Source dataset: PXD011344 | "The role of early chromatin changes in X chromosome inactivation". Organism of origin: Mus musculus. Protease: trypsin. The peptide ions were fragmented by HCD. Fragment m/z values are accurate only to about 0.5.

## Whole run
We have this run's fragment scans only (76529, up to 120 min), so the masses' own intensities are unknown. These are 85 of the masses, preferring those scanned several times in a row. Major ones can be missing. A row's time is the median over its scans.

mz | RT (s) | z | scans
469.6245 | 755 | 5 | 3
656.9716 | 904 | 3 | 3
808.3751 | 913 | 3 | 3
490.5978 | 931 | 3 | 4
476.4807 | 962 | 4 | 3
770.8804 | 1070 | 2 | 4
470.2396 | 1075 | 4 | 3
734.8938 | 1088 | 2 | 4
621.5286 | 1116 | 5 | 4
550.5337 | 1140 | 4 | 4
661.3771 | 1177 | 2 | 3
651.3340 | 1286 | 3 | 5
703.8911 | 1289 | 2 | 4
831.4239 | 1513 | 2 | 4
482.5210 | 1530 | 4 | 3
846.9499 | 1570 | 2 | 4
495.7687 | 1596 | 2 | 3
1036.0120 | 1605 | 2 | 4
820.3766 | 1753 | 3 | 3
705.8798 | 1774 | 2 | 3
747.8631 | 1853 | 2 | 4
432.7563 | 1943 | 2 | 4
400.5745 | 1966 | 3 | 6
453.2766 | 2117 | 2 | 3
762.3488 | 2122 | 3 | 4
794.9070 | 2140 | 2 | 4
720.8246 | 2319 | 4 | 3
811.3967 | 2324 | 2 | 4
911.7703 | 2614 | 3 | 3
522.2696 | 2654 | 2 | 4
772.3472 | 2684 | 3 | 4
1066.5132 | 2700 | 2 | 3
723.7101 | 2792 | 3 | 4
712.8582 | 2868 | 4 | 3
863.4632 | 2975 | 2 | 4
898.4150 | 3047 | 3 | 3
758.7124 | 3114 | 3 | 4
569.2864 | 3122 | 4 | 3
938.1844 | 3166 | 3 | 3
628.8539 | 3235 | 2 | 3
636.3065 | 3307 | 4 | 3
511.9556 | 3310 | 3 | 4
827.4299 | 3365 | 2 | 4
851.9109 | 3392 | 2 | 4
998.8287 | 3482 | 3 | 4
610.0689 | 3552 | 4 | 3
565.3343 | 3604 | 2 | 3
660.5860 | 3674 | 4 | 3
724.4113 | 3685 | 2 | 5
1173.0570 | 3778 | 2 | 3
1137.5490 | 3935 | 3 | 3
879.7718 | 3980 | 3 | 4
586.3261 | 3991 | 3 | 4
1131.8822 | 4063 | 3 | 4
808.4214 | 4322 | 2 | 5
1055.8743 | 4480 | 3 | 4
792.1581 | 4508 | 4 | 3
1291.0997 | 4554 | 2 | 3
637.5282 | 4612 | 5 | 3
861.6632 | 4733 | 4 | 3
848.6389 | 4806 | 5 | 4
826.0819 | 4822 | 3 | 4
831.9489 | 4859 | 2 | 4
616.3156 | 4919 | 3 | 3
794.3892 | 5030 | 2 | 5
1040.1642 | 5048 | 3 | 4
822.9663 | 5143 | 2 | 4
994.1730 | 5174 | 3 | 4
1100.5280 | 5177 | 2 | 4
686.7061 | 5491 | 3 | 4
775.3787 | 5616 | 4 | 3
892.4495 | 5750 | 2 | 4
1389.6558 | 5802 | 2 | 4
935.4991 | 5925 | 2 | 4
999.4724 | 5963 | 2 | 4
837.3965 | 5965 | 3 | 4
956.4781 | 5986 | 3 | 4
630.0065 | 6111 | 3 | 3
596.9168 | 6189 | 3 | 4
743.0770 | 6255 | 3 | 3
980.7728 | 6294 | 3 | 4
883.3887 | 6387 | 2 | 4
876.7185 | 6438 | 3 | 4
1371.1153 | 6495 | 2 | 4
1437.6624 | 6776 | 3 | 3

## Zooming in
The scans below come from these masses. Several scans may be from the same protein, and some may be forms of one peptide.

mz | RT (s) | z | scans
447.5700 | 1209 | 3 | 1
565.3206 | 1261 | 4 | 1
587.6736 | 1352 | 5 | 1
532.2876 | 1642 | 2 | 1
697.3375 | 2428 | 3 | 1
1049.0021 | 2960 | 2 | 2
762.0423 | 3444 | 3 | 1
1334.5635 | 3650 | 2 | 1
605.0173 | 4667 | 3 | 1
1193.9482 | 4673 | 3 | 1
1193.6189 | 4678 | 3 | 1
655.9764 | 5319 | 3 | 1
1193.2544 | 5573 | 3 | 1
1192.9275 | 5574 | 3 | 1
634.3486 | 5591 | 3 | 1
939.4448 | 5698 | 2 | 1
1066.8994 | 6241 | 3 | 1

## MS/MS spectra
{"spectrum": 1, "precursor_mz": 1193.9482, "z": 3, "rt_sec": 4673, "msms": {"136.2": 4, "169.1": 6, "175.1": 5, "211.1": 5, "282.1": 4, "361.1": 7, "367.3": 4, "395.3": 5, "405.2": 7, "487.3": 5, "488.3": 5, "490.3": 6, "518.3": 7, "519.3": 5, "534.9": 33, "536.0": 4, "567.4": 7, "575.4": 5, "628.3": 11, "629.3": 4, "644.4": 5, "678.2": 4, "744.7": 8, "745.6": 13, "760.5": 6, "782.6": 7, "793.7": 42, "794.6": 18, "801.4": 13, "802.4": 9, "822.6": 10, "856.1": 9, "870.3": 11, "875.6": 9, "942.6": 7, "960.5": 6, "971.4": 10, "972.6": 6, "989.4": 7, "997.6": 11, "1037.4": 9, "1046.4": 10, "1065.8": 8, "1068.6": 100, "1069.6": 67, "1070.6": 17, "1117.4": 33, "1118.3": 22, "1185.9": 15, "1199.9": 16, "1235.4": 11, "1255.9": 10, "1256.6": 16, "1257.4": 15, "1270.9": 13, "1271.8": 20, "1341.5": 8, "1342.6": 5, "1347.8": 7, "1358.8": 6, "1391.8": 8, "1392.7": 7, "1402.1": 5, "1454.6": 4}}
Sequence: APLLGDGPRAPFNQEGQ[Deamidated]STGPPPLIPGLGQQGAQGR (speculative); else APLLGDGPRAPFN[Deamidated]QEGQSTGPPPLIPGLGQQGAQGR (speculative); else APLLGDGPRAPFNQ[Deamidated]EGQSTGPPPLIPGLGQQGAQGR (speculative)
The peaks do not settle the modification site.
Source protein: pre-mRNA 3' end processing protein WDR33 (Wdr33, Q8K4P0), if the peptide is right
Ion assignments (top candidate):
mz,ion
169.1,b(2)
175.1,y(1)
282.1,b(3)
367.3,a(4)
395.3,b(4)
488.3,y(5)
534.9,y(11)(2+)
567.4,b(6)
782.6,b(15)(2+)
793.7,y(16)(2+)
801.4,y(8)
875.6,b(17)(2+)
960.5,b(19)-H2O(2+)
971.4,y(10)
972.6,y(10) M+1
1037.4,b(21)-H2O(2+)
1046.4,b(21)(2+)
1068.6,y(11)
1069.6,y(11) M+1
1185.9,y(24)-H2O(2+) or y(24)-NH3(2+)
1199.9,b(24)(2+)
1256.6,b(25)(2+)
1391.8,y(14)
1392.7,y(14) M+1

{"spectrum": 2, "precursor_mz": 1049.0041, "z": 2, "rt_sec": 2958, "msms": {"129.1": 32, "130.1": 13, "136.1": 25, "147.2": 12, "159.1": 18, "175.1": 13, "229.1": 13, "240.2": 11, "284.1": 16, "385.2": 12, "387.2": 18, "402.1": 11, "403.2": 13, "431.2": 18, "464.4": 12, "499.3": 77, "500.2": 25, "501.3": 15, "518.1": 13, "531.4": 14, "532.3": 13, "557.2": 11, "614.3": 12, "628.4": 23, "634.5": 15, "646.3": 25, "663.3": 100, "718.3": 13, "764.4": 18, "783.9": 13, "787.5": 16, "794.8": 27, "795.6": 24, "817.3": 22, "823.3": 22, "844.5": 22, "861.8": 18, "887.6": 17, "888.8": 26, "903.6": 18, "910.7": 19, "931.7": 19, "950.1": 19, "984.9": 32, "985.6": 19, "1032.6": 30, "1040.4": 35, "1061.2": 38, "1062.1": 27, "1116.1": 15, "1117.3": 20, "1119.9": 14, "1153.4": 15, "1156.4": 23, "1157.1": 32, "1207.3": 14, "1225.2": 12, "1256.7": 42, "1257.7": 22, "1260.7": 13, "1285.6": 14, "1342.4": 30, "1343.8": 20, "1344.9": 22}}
Sequence: GTYTTDDSPSDIAEIRLDK (fair)
Source protein: E3 ubiquitin-protein ligase MYCBP2 (Mycbp2, Q7TPH6), if the peptide is right
Ion assignments:
mz,ion
129.1,y(1)-H2O
136.1,imm. Y
147.2,y(1)
159.1,b(2)
531.4,y(4)
787.5,y(14)(2+)
823.3,b(8)-H2O
844.5,y(7)
1040.4,precursor-H2O(2+)
1256.7,y(11)
1257.7,y(11) M+1
1343.8,y(12)

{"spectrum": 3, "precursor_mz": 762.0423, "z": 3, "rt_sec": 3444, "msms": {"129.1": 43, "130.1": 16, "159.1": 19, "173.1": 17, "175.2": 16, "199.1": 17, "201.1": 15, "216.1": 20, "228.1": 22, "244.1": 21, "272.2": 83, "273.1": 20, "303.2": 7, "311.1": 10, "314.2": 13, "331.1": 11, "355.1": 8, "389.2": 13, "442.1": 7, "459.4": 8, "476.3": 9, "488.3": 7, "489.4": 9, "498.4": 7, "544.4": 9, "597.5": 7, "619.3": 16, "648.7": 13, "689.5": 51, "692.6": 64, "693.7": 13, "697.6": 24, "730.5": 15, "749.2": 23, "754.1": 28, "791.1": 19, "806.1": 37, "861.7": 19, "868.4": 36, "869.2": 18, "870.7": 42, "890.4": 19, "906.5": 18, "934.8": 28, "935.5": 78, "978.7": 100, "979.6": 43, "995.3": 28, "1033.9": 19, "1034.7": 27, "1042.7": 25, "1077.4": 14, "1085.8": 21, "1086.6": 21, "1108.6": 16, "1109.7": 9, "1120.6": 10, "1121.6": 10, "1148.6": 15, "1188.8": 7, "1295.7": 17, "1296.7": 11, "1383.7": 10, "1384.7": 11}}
Sequence: LSQSEENISGMTSFREVLEK (firm)
Source protein: E3 ubiquitin-protein ligase MYCBP2 (Mycbp2, Q7TPH6)
Ion assignments:
mz,ion
129.1,y(1)-H2O
173.1,a(2)
201.1,b(2)
311.1,b(3)-H2O
389.2,y(3)
488.3,y(4)
648.7,y(11)(2+)
692.6,y(12)(2+)
749.2,y(13)(2+)
806.1,y(14)(2+)
870.7,y(15)(2+)
934.8,y(16)(2+)
978.7,y(17)(2+)
1042.7,y(18)(2+)
1085.8,y(19)(2+)
1108.6,y(9)
1109.7,y(9) M+1
1383.7,y(12)
1384.7,y(12) M+1

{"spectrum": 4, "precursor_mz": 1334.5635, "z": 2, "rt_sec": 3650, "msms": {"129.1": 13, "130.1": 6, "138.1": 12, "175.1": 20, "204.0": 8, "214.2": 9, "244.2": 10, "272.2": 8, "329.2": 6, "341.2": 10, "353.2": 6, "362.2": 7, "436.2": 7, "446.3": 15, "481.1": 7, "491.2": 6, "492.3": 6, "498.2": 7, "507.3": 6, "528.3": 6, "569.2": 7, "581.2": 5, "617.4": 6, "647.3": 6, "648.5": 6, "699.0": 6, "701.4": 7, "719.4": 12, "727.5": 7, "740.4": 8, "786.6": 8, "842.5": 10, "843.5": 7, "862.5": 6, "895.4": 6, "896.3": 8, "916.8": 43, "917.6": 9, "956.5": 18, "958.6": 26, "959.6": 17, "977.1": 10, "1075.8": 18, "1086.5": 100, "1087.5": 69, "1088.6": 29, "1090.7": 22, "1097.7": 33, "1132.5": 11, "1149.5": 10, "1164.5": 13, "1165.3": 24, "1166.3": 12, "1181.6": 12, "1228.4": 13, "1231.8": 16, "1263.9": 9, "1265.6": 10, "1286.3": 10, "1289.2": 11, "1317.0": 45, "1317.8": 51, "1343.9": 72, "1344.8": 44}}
Sequence: GRDNFPGPDDFGPEEGFDASDEAAR (good)
Source protein: pre-mRNA 3' end processing protein WDR33 (Wdr33, Q8K4P0)
Ion assignments:
mz,ion
175.1,y(1)
214.2,b(2)
329.2,b(3)
446.3,y(4)
701.4,y(7)-H2O
719.4,y(7)
727.5,b(7)-NH3
956.5,b(9)
1149.5,y(11)-H2O
1228.4,y(23)(2+)

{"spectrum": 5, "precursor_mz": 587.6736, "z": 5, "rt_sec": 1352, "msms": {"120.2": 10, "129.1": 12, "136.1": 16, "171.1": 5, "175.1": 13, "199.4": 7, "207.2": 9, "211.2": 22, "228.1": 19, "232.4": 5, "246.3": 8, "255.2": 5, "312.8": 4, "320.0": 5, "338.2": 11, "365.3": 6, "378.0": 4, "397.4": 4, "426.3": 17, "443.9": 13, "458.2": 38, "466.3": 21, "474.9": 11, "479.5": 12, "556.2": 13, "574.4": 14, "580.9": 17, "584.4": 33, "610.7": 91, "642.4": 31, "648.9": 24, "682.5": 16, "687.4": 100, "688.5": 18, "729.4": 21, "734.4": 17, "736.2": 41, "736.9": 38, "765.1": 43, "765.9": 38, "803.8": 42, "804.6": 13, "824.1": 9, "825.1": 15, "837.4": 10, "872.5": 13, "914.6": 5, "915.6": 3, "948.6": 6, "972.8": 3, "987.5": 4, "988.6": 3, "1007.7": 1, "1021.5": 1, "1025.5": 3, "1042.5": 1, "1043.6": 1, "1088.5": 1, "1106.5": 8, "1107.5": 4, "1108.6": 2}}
Sequence: none found

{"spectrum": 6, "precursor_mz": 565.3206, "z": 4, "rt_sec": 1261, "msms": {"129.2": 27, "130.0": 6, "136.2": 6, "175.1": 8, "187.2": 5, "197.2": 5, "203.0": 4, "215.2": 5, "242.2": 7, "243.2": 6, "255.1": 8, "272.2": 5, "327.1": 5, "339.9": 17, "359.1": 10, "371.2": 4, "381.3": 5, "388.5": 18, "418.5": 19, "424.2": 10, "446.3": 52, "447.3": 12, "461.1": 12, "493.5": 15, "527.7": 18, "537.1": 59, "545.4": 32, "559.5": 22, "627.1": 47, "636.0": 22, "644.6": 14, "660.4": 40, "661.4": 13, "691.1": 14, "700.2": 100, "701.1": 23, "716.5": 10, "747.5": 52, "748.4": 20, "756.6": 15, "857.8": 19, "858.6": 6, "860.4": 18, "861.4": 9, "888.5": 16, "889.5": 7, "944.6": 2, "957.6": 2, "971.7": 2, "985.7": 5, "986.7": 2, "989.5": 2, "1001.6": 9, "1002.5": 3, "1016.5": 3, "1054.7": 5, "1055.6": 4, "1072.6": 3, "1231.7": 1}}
Sequence: TLGLSSTGLTKLPPGFLTAMPR (fair)
Source protein: Toll-like receptor 12 (Tlr12, Q6QNU9), if the peptide is right
Ion assignments:
mz,ion
175.1,y(1)
187.2,a(2)
197.2,b(2)-H2O
215.2,b(2)
359.1,b(8)(2+)
418.5,y(7)(2+)
559.5,b(6)
660.4,b(7)
661.4,b(7) M+1
989.5,y(9)

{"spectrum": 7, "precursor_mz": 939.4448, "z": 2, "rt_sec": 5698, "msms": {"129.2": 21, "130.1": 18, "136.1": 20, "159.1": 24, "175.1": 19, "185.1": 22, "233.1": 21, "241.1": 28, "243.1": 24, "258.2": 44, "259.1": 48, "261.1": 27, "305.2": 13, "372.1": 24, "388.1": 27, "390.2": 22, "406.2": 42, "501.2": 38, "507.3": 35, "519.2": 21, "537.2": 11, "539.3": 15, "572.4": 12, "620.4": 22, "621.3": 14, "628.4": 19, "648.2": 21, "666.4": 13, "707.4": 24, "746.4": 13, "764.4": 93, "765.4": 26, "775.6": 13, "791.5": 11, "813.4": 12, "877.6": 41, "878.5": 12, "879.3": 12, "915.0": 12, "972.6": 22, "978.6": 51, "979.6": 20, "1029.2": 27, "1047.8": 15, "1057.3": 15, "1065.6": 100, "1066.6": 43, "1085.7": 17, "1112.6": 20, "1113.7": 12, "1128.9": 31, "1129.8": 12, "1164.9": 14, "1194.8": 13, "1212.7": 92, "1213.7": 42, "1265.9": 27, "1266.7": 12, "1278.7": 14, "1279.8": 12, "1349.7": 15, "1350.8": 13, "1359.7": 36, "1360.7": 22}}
Sequence: EMEEFFSTLGSLTTGTK (firm)
Source protein: Rho GTPase-activating protein 22 (Arhgap22, Q8BL80)
Ion assignments:
mz,ion
129.2,y(1)-H2O
233.1,a(2)
243.1,b(2)-H2O
261.1,b(2)
305.2,y(3)
372.1,b(3)-H2O
390.2,b(3)
406.2,y(4)
501.2,b(4)-H2O
507.3,y(5)
519.2,b(4)
620.4,y(6)
648.2,b(5)-H2O
666.4,b(5)
707.4,y(7)
746.4,y(8)-H2O
764.4,y(8)
765.4,y(8) M+1
813.4,b(6)
877.6,y(9)
878.5,y(9) M+1
978.6,y(10)
979.6,y(10) M+1
1065.6,y(11)
1066.6,y(11) M+1
1212.7,y(12)
1213.7,y(12) M+1
1359.7,y(13)
1360.7,y(13) M+1

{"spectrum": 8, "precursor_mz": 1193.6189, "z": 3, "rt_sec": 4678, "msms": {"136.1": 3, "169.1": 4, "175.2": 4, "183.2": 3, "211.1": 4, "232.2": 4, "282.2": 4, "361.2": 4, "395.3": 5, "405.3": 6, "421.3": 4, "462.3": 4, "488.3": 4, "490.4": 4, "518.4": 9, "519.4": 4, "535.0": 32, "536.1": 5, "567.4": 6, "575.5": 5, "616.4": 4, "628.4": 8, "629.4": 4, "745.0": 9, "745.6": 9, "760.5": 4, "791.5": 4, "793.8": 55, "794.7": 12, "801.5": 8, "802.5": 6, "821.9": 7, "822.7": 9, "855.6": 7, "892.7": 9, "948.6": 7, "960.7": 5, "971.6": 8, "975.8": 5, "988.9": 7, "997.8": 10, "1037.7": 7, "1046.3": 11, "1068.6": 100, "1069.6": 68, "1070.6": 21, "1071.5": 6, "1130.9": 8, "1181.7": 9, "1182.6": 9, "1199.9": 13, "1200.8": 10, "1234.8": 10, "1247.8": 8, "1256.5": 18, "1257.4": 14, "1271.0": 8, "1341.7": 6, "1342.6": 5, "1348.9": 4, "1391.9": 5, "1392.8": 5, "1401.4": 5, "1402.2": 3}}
Sequence: APLLGDGPRAPFNQEGQSTGPPPLIPGLGQQGAQGR (good)
Source protein: pre-mRNA 3' end processing protein WDR33 (Wdr33, Q8K4P0)
Ion assignments:
mz,ion
169.1,b(2)
175.2,y(1)
232.2,y(2)
282.2,b(3)
395.3,b(4)
488.3,y(5)
535.0,y(11)(2+)
567.4,b(6)
616.4,y(6)
745.0,y(15)(2+)
793.8,y(16)(2+)
801.5,y(8)
948.6,b(10)
971.6,y(10)
997.8,b(20)(2+)
1046.3,b(21)(2+)
1068.6,y(11)
1069.6,y(11) M+1
1181.7,y(12)
1199.9,b(24)(2+)
1256.5,b(25)(2+)
1391.9,y(14)
1392.8,y(14) M+1

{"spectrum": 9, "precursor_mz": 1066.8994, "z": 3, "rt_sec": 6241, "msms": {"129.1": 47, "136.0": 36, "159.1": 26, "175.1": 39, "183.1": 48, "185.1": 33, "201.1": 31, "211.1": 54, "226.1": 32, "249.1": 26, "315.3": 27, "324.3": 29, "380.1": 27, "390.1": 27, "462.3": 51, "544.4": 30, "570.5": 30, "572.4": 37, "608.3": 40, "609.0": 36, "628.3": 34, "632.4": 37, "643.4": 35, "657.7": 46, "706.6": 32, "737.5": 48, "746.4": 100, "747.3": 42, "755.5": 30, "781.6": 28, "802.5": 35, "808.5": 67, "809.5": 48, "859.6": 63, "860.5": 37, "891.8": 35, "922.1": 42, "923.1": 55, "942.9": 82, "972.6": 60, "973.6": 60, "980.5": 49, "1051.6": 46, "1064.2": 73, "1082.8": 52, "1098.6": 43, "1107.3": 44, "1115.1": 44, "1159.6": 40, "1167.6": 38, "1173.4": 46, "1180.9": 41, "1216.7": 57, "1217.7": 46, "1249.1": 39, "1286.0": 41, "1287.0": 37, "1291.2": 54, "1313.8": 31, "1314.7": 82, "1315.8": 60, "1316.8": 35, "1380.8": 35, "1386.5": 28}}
Sequence: SESPKGVNSSLEVPIISSGGNWLINGLSSLR picked at isotope +1 (fair); else SESPKGVNSSLEVPIISSGGNWLIN[Deamidated]GLSSLR (speculative)
A deamidated peptide is hard to tell from a heavier isotope of the unmodified one.
Source protein: Rho GTPase-activating protein 22 (Arhgap22, Q8BL80)
Ion assignments (top candidate):
mz,ion
159.1,imm. W
175.1,y(1)
462.3,y(4)
632.4,y(6)
706.6,b(14)(2+)
746.4,y(7)
747.3,y(7) M+1
859.6,y(8)
860.5,y(8) M+1
942.9,y(18)(2+)
972.6,y(9)
1314.7,b(13)
1315.8,b(13) M+1

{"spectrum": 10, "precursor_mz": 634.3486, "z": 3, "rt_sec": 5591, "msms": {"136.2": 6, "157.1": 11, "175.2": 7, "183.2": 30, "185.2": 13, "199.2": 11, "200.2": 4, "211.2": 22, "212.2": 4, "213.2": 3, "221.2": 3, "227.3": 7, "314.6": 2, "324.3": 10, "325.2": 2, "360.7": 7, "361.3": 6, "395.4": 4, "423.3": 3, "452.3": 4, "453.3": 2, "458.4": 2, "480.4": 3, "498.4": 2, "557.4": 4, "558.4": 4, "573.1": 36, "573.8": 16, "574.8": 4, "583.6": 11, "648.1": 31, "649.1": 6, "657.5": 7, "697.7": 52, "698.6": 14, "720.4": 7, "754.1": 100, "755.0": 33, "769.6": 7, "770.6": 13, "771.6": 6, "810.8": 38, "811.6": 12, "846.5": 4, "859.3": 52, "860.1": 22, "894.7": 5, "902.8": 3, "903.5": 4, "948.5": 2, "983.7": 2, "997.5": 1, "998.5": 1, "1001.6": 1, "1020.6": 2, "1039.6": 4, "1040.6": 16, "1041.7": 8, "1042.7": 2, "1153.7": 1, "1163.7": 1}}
Sequence: LAPLLVEQCVDFIRER (firm)
Source protein: Rho GTPase-activating protein 22 (Arhgap22, Q8BL80)
Ion assignments:
mz,ion
157.1,a(2) or y(1)-H2O
175.2,y(1)
185.2,b(2)
395.4,b(4)
480.4,a(5)
573.1,y(14)(3+) or y(4)
583.6,y(9)(2+)
648.1,y(10)(2+)
697.7,y(11)(2+)
720.4,y(5)
754.1,y(12)(2+)
810.8,y(13)(2+)
846.5,b(8)-H2O
859.3,y(14)(2+)
894.7,y(15)(2+)

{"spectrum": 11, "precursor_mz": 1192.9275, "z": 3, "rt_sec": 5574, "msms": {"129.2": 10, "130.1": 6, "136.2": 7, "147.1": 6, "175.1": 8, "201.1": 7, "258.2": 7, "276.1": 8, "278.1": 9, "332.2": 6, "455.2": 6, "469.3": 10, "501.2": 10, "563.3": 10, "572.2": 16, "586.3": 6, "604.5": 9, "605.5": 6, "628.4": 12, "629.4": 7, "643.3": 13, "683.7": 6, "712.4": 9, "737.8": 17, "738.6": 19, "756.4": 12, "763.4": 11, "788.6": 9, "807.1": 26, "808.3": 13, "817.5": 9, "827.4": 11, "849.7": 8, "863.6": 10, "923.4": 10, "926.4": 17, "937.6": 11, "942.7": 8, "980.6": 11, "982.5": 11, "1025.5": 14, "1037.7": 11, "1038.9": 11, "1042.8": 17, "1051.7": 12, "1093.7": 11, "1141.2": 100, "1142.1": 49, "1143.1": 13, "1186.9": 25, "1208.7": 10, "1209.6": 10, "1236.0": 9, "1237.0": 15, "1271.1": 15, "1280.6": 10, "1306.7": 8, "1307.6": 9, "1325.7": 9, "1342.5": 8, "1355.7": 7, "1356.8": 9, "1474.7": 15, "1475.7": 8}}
Sequence: IRAQPLEDLDGFQELFQTPAGANDSVTVEESAK picked at isotope +1 (good)
Source protein: Proliferation marker protein Ki-67 (Mki67, E9PVX6)
Ion assignments:
mz,ion
129.2,y(1)-H2O
147.1,y(1)
201.1,y(2)-NH3
469.3,b(4)
563.3,y(5)
737.8,y(15)(2+)
763.4,y(7)
788.6,y(16)(2+)
807.1,b(14)(2+)
863.6,b(15)(2+)
923.4,b(8)
926.4,y(18)(2+)
982.5,y(19)(2+)
1042.8,b(18)-H2O(2+)
1051.7,b(18)(2+)
1186.9,precursor-H2O(3+)
1208.7,b(11)
1271.1,y(24)(2+)
1306.7,y(13)
1355.7,b(12)
1474.7,y(15)
1475.7,y(15) M+1

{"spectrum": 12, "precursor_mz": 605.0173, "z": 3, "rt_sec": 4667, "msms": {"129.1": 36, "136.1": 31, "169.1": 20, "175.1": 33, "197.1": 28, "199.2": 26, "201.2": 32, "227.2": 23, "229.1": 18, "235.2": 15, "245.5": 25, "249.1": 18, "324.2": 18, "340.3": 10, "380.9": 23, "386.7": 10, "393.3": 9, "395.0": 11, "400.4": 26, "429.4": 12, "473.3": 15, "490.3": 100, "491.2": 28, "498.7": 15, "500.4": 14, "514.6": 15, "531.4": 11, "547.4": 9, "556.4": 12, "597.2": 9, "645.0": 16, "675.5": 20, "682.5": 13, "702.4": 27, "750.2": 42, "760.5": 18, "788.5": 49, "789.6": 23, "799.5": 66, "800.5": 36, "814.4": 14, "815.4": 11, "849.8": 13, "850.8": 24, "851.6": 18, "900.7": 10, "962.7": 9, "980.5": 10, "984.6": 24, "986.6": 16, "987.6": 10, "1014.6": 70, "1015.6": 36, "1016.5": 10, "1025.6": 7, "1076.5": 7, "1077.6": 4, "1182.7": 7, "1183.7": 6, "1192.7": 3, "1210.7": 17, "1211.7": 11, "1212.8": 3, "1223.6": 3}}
Sequence: LYLRELPEPVIPFAR (firm)
Source protein: Rho GTPase-activating protein 22 (Arhgap22, Q8BL80)
Ion assignments:
mz,ion
136.1,imm. Y
175.1,y(1)
197.1,y(3)(2+)
229.1,y(2)-NH3
249.1,a(2)
393.3,y(3)
395.0,b(6)(2+)
400.4,y(7)(2+)
490.3,y(4)
491.2,y(4) M+1
547.4,b(9)-H2O(2+)
556.4,b(9)(2+)
675.5,b(5)
702.4,y(6)
788.5,b(6)
789.6,b(6) M+1
799.5,y(7)
800.5,y(7) M+1
850.8,y(14)(2+)
1014.6,b(8)
1015.6,b(8) M+1
1025.6,y(9)
1182.7,a(10)
1192.7,b(10)-H2O
1210.7,b(10)
1211.7,b(10) M+1

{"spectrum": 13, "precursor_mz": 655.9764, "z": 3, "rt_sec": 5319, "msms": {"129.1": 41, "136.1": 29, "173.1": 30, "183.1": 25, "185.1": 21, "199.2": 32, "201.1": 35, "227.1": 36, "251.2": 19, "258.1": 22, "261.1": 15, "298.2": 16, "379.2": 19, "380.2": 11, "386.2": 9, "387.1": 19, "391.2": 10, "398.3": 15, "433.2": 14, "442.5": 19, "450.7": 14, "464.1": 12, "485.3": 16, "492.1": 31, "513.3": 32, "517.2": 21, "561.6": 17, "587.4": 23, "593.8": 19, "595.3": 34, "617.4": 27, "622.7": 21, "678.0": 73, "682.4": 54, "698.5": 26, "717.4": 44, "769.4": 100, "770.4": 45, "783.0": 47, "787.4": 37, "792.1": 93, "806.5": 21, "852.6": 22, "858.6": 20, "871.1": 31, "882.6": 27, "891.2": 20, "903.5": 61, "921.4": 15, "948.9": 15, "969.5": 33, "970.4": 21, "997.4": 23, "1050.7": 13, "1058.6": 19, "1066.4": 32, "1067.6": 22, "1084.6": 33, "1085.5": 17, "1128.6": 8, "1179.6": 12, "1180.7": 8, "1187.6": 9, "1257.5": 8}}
Sequence: SGDDGAHFPLSLSSCLFGR (firm)
Source protein: Proliferation marker protein Ki-67 (Mki67, E9PVX6)
Ion assignments:
mz,ion
298.2,y(5)(2+)
379.2,y(3)
485.3,y(9)(2+)
595.3,y(5)
682.4,y(6)
769.4,y(7)
770.4,y(7) M+1
787.4,b(8)
882.6,y(8)
969.5,y(9)
970.4,y(9) M+1
997.4,b(10)
1084.6,b(11)
1085.5,b(11) M+1
1179.6,y(11) or b(12)-H2O

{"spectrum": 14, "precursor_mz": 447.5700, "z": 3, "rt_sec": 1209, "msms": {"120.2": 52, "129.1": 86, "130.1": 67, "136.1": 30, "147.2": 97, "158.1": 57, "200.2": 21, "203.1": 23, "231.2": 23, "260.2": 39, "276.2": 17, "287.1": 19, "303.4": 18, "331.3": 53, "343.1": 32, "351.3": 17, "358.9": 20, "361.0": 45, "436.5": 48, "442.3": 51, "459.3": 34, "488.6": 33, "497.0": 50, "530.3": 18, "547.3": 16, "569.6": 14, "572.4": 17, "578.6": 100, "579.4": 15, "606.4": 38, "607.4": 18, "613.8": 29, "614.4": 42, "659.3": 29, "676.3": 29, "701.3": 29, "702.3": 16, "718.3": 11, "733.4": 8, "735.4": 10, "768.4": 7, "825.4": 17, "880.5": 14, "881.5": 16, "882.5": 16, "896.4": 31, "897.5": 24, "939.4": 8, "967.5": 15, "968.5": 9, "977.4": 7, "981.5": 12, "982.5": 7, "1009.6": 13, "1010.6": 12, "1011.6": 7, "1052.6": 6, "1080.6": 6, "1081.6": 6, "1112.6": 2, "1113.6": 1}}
Sequence: NAYRTEFQALK (firm)
Source protein: Neurabin-1 (Ppp1r9a, H3BJD6)
Ion assignments:
mz,ion
120.2,imm. F
129.1,y(1)-H2O
136.1,imm. Y
147.2,y(1)
158.1,a(2)
260.2,y(2)
331.3,y(3)
459.3,y(4)
497.0,y(8)(2+)
569.6,y(9)-H2O(2+)
578.6,y(9)(2+)
606.4,y(5)
607.4,y(5) M+1
613.8,y(10)(2+)
718.3,b(6)-NH3 or y(6)-NH3
735.4,b(6) or y(6)
882.5,b(7)
1081.6,b(9)

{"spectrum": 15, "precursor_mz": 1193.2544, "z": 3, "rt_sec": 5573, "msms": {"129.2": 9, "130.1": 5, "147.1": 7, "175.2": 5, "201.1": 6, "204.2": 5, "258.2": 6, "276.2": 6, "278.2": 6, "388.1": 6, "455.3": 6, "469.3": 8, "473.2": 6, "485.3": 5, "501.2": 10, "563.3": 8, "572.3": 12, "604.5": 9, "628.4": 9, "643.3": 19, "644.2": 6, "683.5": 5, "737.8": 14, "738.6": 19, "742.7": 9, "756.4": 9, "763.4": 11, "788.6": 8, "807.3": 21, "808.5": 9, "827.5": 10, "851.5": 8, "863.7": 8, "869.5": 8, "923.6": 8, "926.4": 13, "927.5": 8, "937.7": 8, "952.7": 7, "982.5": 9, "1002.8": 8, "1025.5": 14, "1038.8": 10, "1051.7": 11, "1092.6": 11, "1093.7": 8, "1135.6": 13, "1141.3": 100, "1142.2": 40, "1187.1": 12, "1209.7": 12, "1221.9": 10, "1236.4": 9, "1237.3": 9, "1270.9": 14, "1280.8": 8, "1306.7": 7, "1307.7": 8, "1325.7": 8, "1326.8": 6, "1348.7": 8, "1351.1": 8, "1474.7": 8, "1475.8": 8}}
Sequence: IRAQPLEDLDGFQELFQTPAGANDSVTVEESAK picked at isotope +2 (tentative); else IRAQPLEDLDGFQELFQTPAGAN[Deamidated]DSVTVEESAK picked at isotope +1 (speculative); else IRAQPLEDLDGFQ[Deamidated]ELFQTPAGANDSVTVEESAK picked at isotope +1 (speculative)
A deamidated peptide is hard to tell from a heavier isotope of the unmodified one.
Source protein: Proliferation marker protein Ki-67 (Mki67, E9PVX6)
Ion assignments (top candidate):
mz,ion
129.2,y(1)-H2O
147.1,y(1)
201.1,y(2)-NH3
469.3,b(4)
563.3,y(5)
737.8,y(15)(2+)
742.7,b(13)(2+)
763.4,y(7)
788.6,y(16)(2+)
807.3,b(14)(2+)
863.7,b(15)(2+)
923.6,b(8)
926.4,y(18)(2+)
982.5,y(19)(2+)
1051.7,b(18)(2+)
1135.6,b(20)(2+)
1270.9,y(24)(2+)
1306.7,y(13)
1307.7,y(13) M+1
1348.7,b(25)-H2O(2+)
1474.7,y(15)
1475.8,y(15) M+1

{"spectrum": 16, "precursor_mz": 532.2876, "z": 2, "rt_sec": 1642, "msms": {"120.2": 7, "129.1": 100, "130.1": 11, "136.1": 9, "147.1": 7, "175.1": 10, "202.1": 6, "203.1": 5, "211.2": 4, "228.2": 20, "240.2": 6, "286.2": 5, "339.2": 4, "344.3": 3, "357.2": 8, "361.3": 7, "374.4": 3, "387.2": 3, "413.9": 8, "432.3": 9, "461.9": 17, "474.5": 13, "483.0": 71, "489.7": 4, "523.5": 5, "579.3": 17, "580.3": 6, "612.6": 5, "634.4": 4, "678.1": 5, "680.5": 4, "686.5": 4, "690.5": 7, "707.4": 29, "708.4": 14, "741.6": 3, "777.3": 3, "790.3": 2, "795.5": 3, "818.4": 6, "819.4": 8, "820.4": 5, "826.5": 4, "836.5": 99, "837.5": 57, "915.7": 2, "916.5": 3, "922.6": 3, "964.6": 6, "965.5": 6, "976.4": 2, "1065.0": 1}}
Sequence: QVEKAFWR (firm)
Source protein: Zinc finger protein 952 (Zfp952, B0V2W4)
Ion assignments:
mz,ion
120.2,imm. F
175.1,y(1)
211.2,b(2)-NH3
228.2,b(2)
339.2,b(3)-H2O
344.3,y(2)-NH3
357.2,b(3)
361.3,y(2)
523.5,precursor-H2O(2+)
579.3,y(4)
580.3,y(4) M+1
686.5,b(6)-NH3
690.5,y(5)-NH3
707.4,y(5)
708.4,y(5) M+1
818.4,y(6)-H2O
819.4,y(6)-NH3
820.4,y(6)-NH3 M+1
836.5,y(6)
837.5,y(6) M+1

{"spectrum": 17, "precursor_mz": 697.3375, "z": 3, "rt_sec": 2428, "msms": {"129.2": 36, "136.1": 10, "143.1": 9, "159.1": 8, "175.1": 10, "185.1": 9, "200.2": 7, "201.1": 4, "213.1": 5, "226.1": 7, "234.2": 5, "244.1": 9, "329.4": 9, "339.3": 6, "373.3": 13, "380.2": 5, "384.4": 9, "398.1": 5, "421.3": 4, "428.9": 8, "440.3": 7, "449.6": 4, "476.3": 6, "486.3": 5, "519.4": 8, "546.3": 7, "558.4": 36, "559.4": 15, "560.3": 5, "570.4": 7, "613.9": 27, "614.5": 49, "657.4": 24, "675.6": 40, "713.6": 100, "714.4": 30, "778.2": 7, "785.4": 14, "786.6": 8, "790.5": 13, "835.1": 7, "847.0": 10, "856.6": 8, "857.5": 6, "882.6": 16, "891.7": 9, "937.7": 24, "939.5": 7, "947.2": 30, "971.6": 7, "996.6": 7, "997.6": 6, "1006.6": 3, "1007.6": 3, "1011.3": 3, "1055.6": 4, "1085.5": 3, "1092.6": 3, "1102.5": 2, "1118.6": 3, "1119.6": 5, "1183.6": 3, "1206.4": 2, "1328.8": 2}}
Sequence: KQIEDMEPAPSSSSAARER picked at isotope +1 (tentative)
Source protein: WD repeat-containing protein 70 (Wdr70, Q3TWF6), if the peptide is right
Ion assignments:
mz,ion
129.2,b(2)(2+)
175.1,y(1)
373.3,b(6)(2+)
428.9,b(7)-H2O(2+)
486.3,b(8)(2+)
570.4,b(10)(2+)
613.9,b(11)(2+)
657.4,b(12)(2+)
971.6,b(8)
1118.6,y(11)

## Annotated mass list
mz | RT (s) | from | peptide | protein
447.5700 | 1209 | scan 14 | NAYRTEFQALK | Ppp1r9a
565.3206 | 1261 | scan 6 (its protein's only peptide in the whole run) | TLGLSSTGLTKLPPGFLTAMPR (uncertain) | Tlr12, if the peptide is right (rests on one peptide)
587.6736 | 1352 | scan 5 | unlabelled | -
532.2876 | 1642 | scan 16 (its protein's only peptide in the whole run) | QVEKAFWR | Zfp952 (rests on one peptide)
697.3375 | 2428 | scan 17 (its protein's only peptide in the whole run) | KQIEDMEPAPSSSSAARER picked at isotope +1 (only a guess) | Wdr70, if the peptide is right (rests on one peptide)
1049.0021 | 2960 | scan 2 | GTYTTDDSPSDIAEIRLDK (uncertain) | Mycbp2, if the peptide is right
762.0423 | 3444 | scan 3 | LSQSEENISGMTSFREVLEK | Mycbp2
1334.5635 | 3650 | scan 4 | GRDNFPGPDDFGPEEGFDASDEAAR | Wdr33
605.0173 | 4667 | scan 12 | LYLRELPEPVIPFAR | Arhgap22
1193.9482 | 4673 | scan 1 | APLLGDGPRAPFNQEGQ[Deamidated]STGPPPLIPGLGQQGAQGR (only a guess) | Wdr33, if the peptide is right
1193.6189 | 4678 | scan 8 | APLLGDGPRAPFNQEGQSTGPPPLIPGLGQQGAQGR | Wdr33
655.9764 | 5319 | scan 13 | SGDDGAHFPLSLSSCLFGR | Mki67
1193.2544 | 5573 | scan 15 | IRAQPLEDLDGFQELFQTPAGANDSVTVEESAK picked at isotope +2 (uncertain) | Mki67
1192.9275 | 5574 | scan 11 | IRAQPLEDLDGFQELFQTPAGANDSVTVEESAK picked at isotope +1 | Mki67
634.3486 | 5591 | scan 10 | LAPLLVEQCVDFIRER | Arhgap22
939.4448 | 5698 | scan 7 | EMEEFFSTLGSLTTGTK | Arhgap22
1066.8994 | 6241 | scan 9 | SESPKGVNSSLEVPIISSGGNWLINGLSSLR picked at isotope +1 (uncertain) | Arhgap22

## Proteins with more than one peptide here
- Scans 4 and 8: 2 peptides of pre-mRNA 3' end processing protein WDR33 (Wdr33, Q8K4P0). These scans cover residues 901-936 and 1113-1137 of its 1330 residues. Scan 1 may belong here too.
- Scans 7, 9, 10 and 12: 4 peptides of Rho GTPase-activating protein 22 (Arhgap22, Q8BL80). These scans cover residues 177-192, 239-253, 446-476 and 680-696 of its 702 residues.
- Scans 11, 13 and 15: 2 peptides of Proliferation marker protein Ki-67 (Mki67, E9PVX6). These scans cover residues 13-31 and 1318-1350 of its 3177 residues.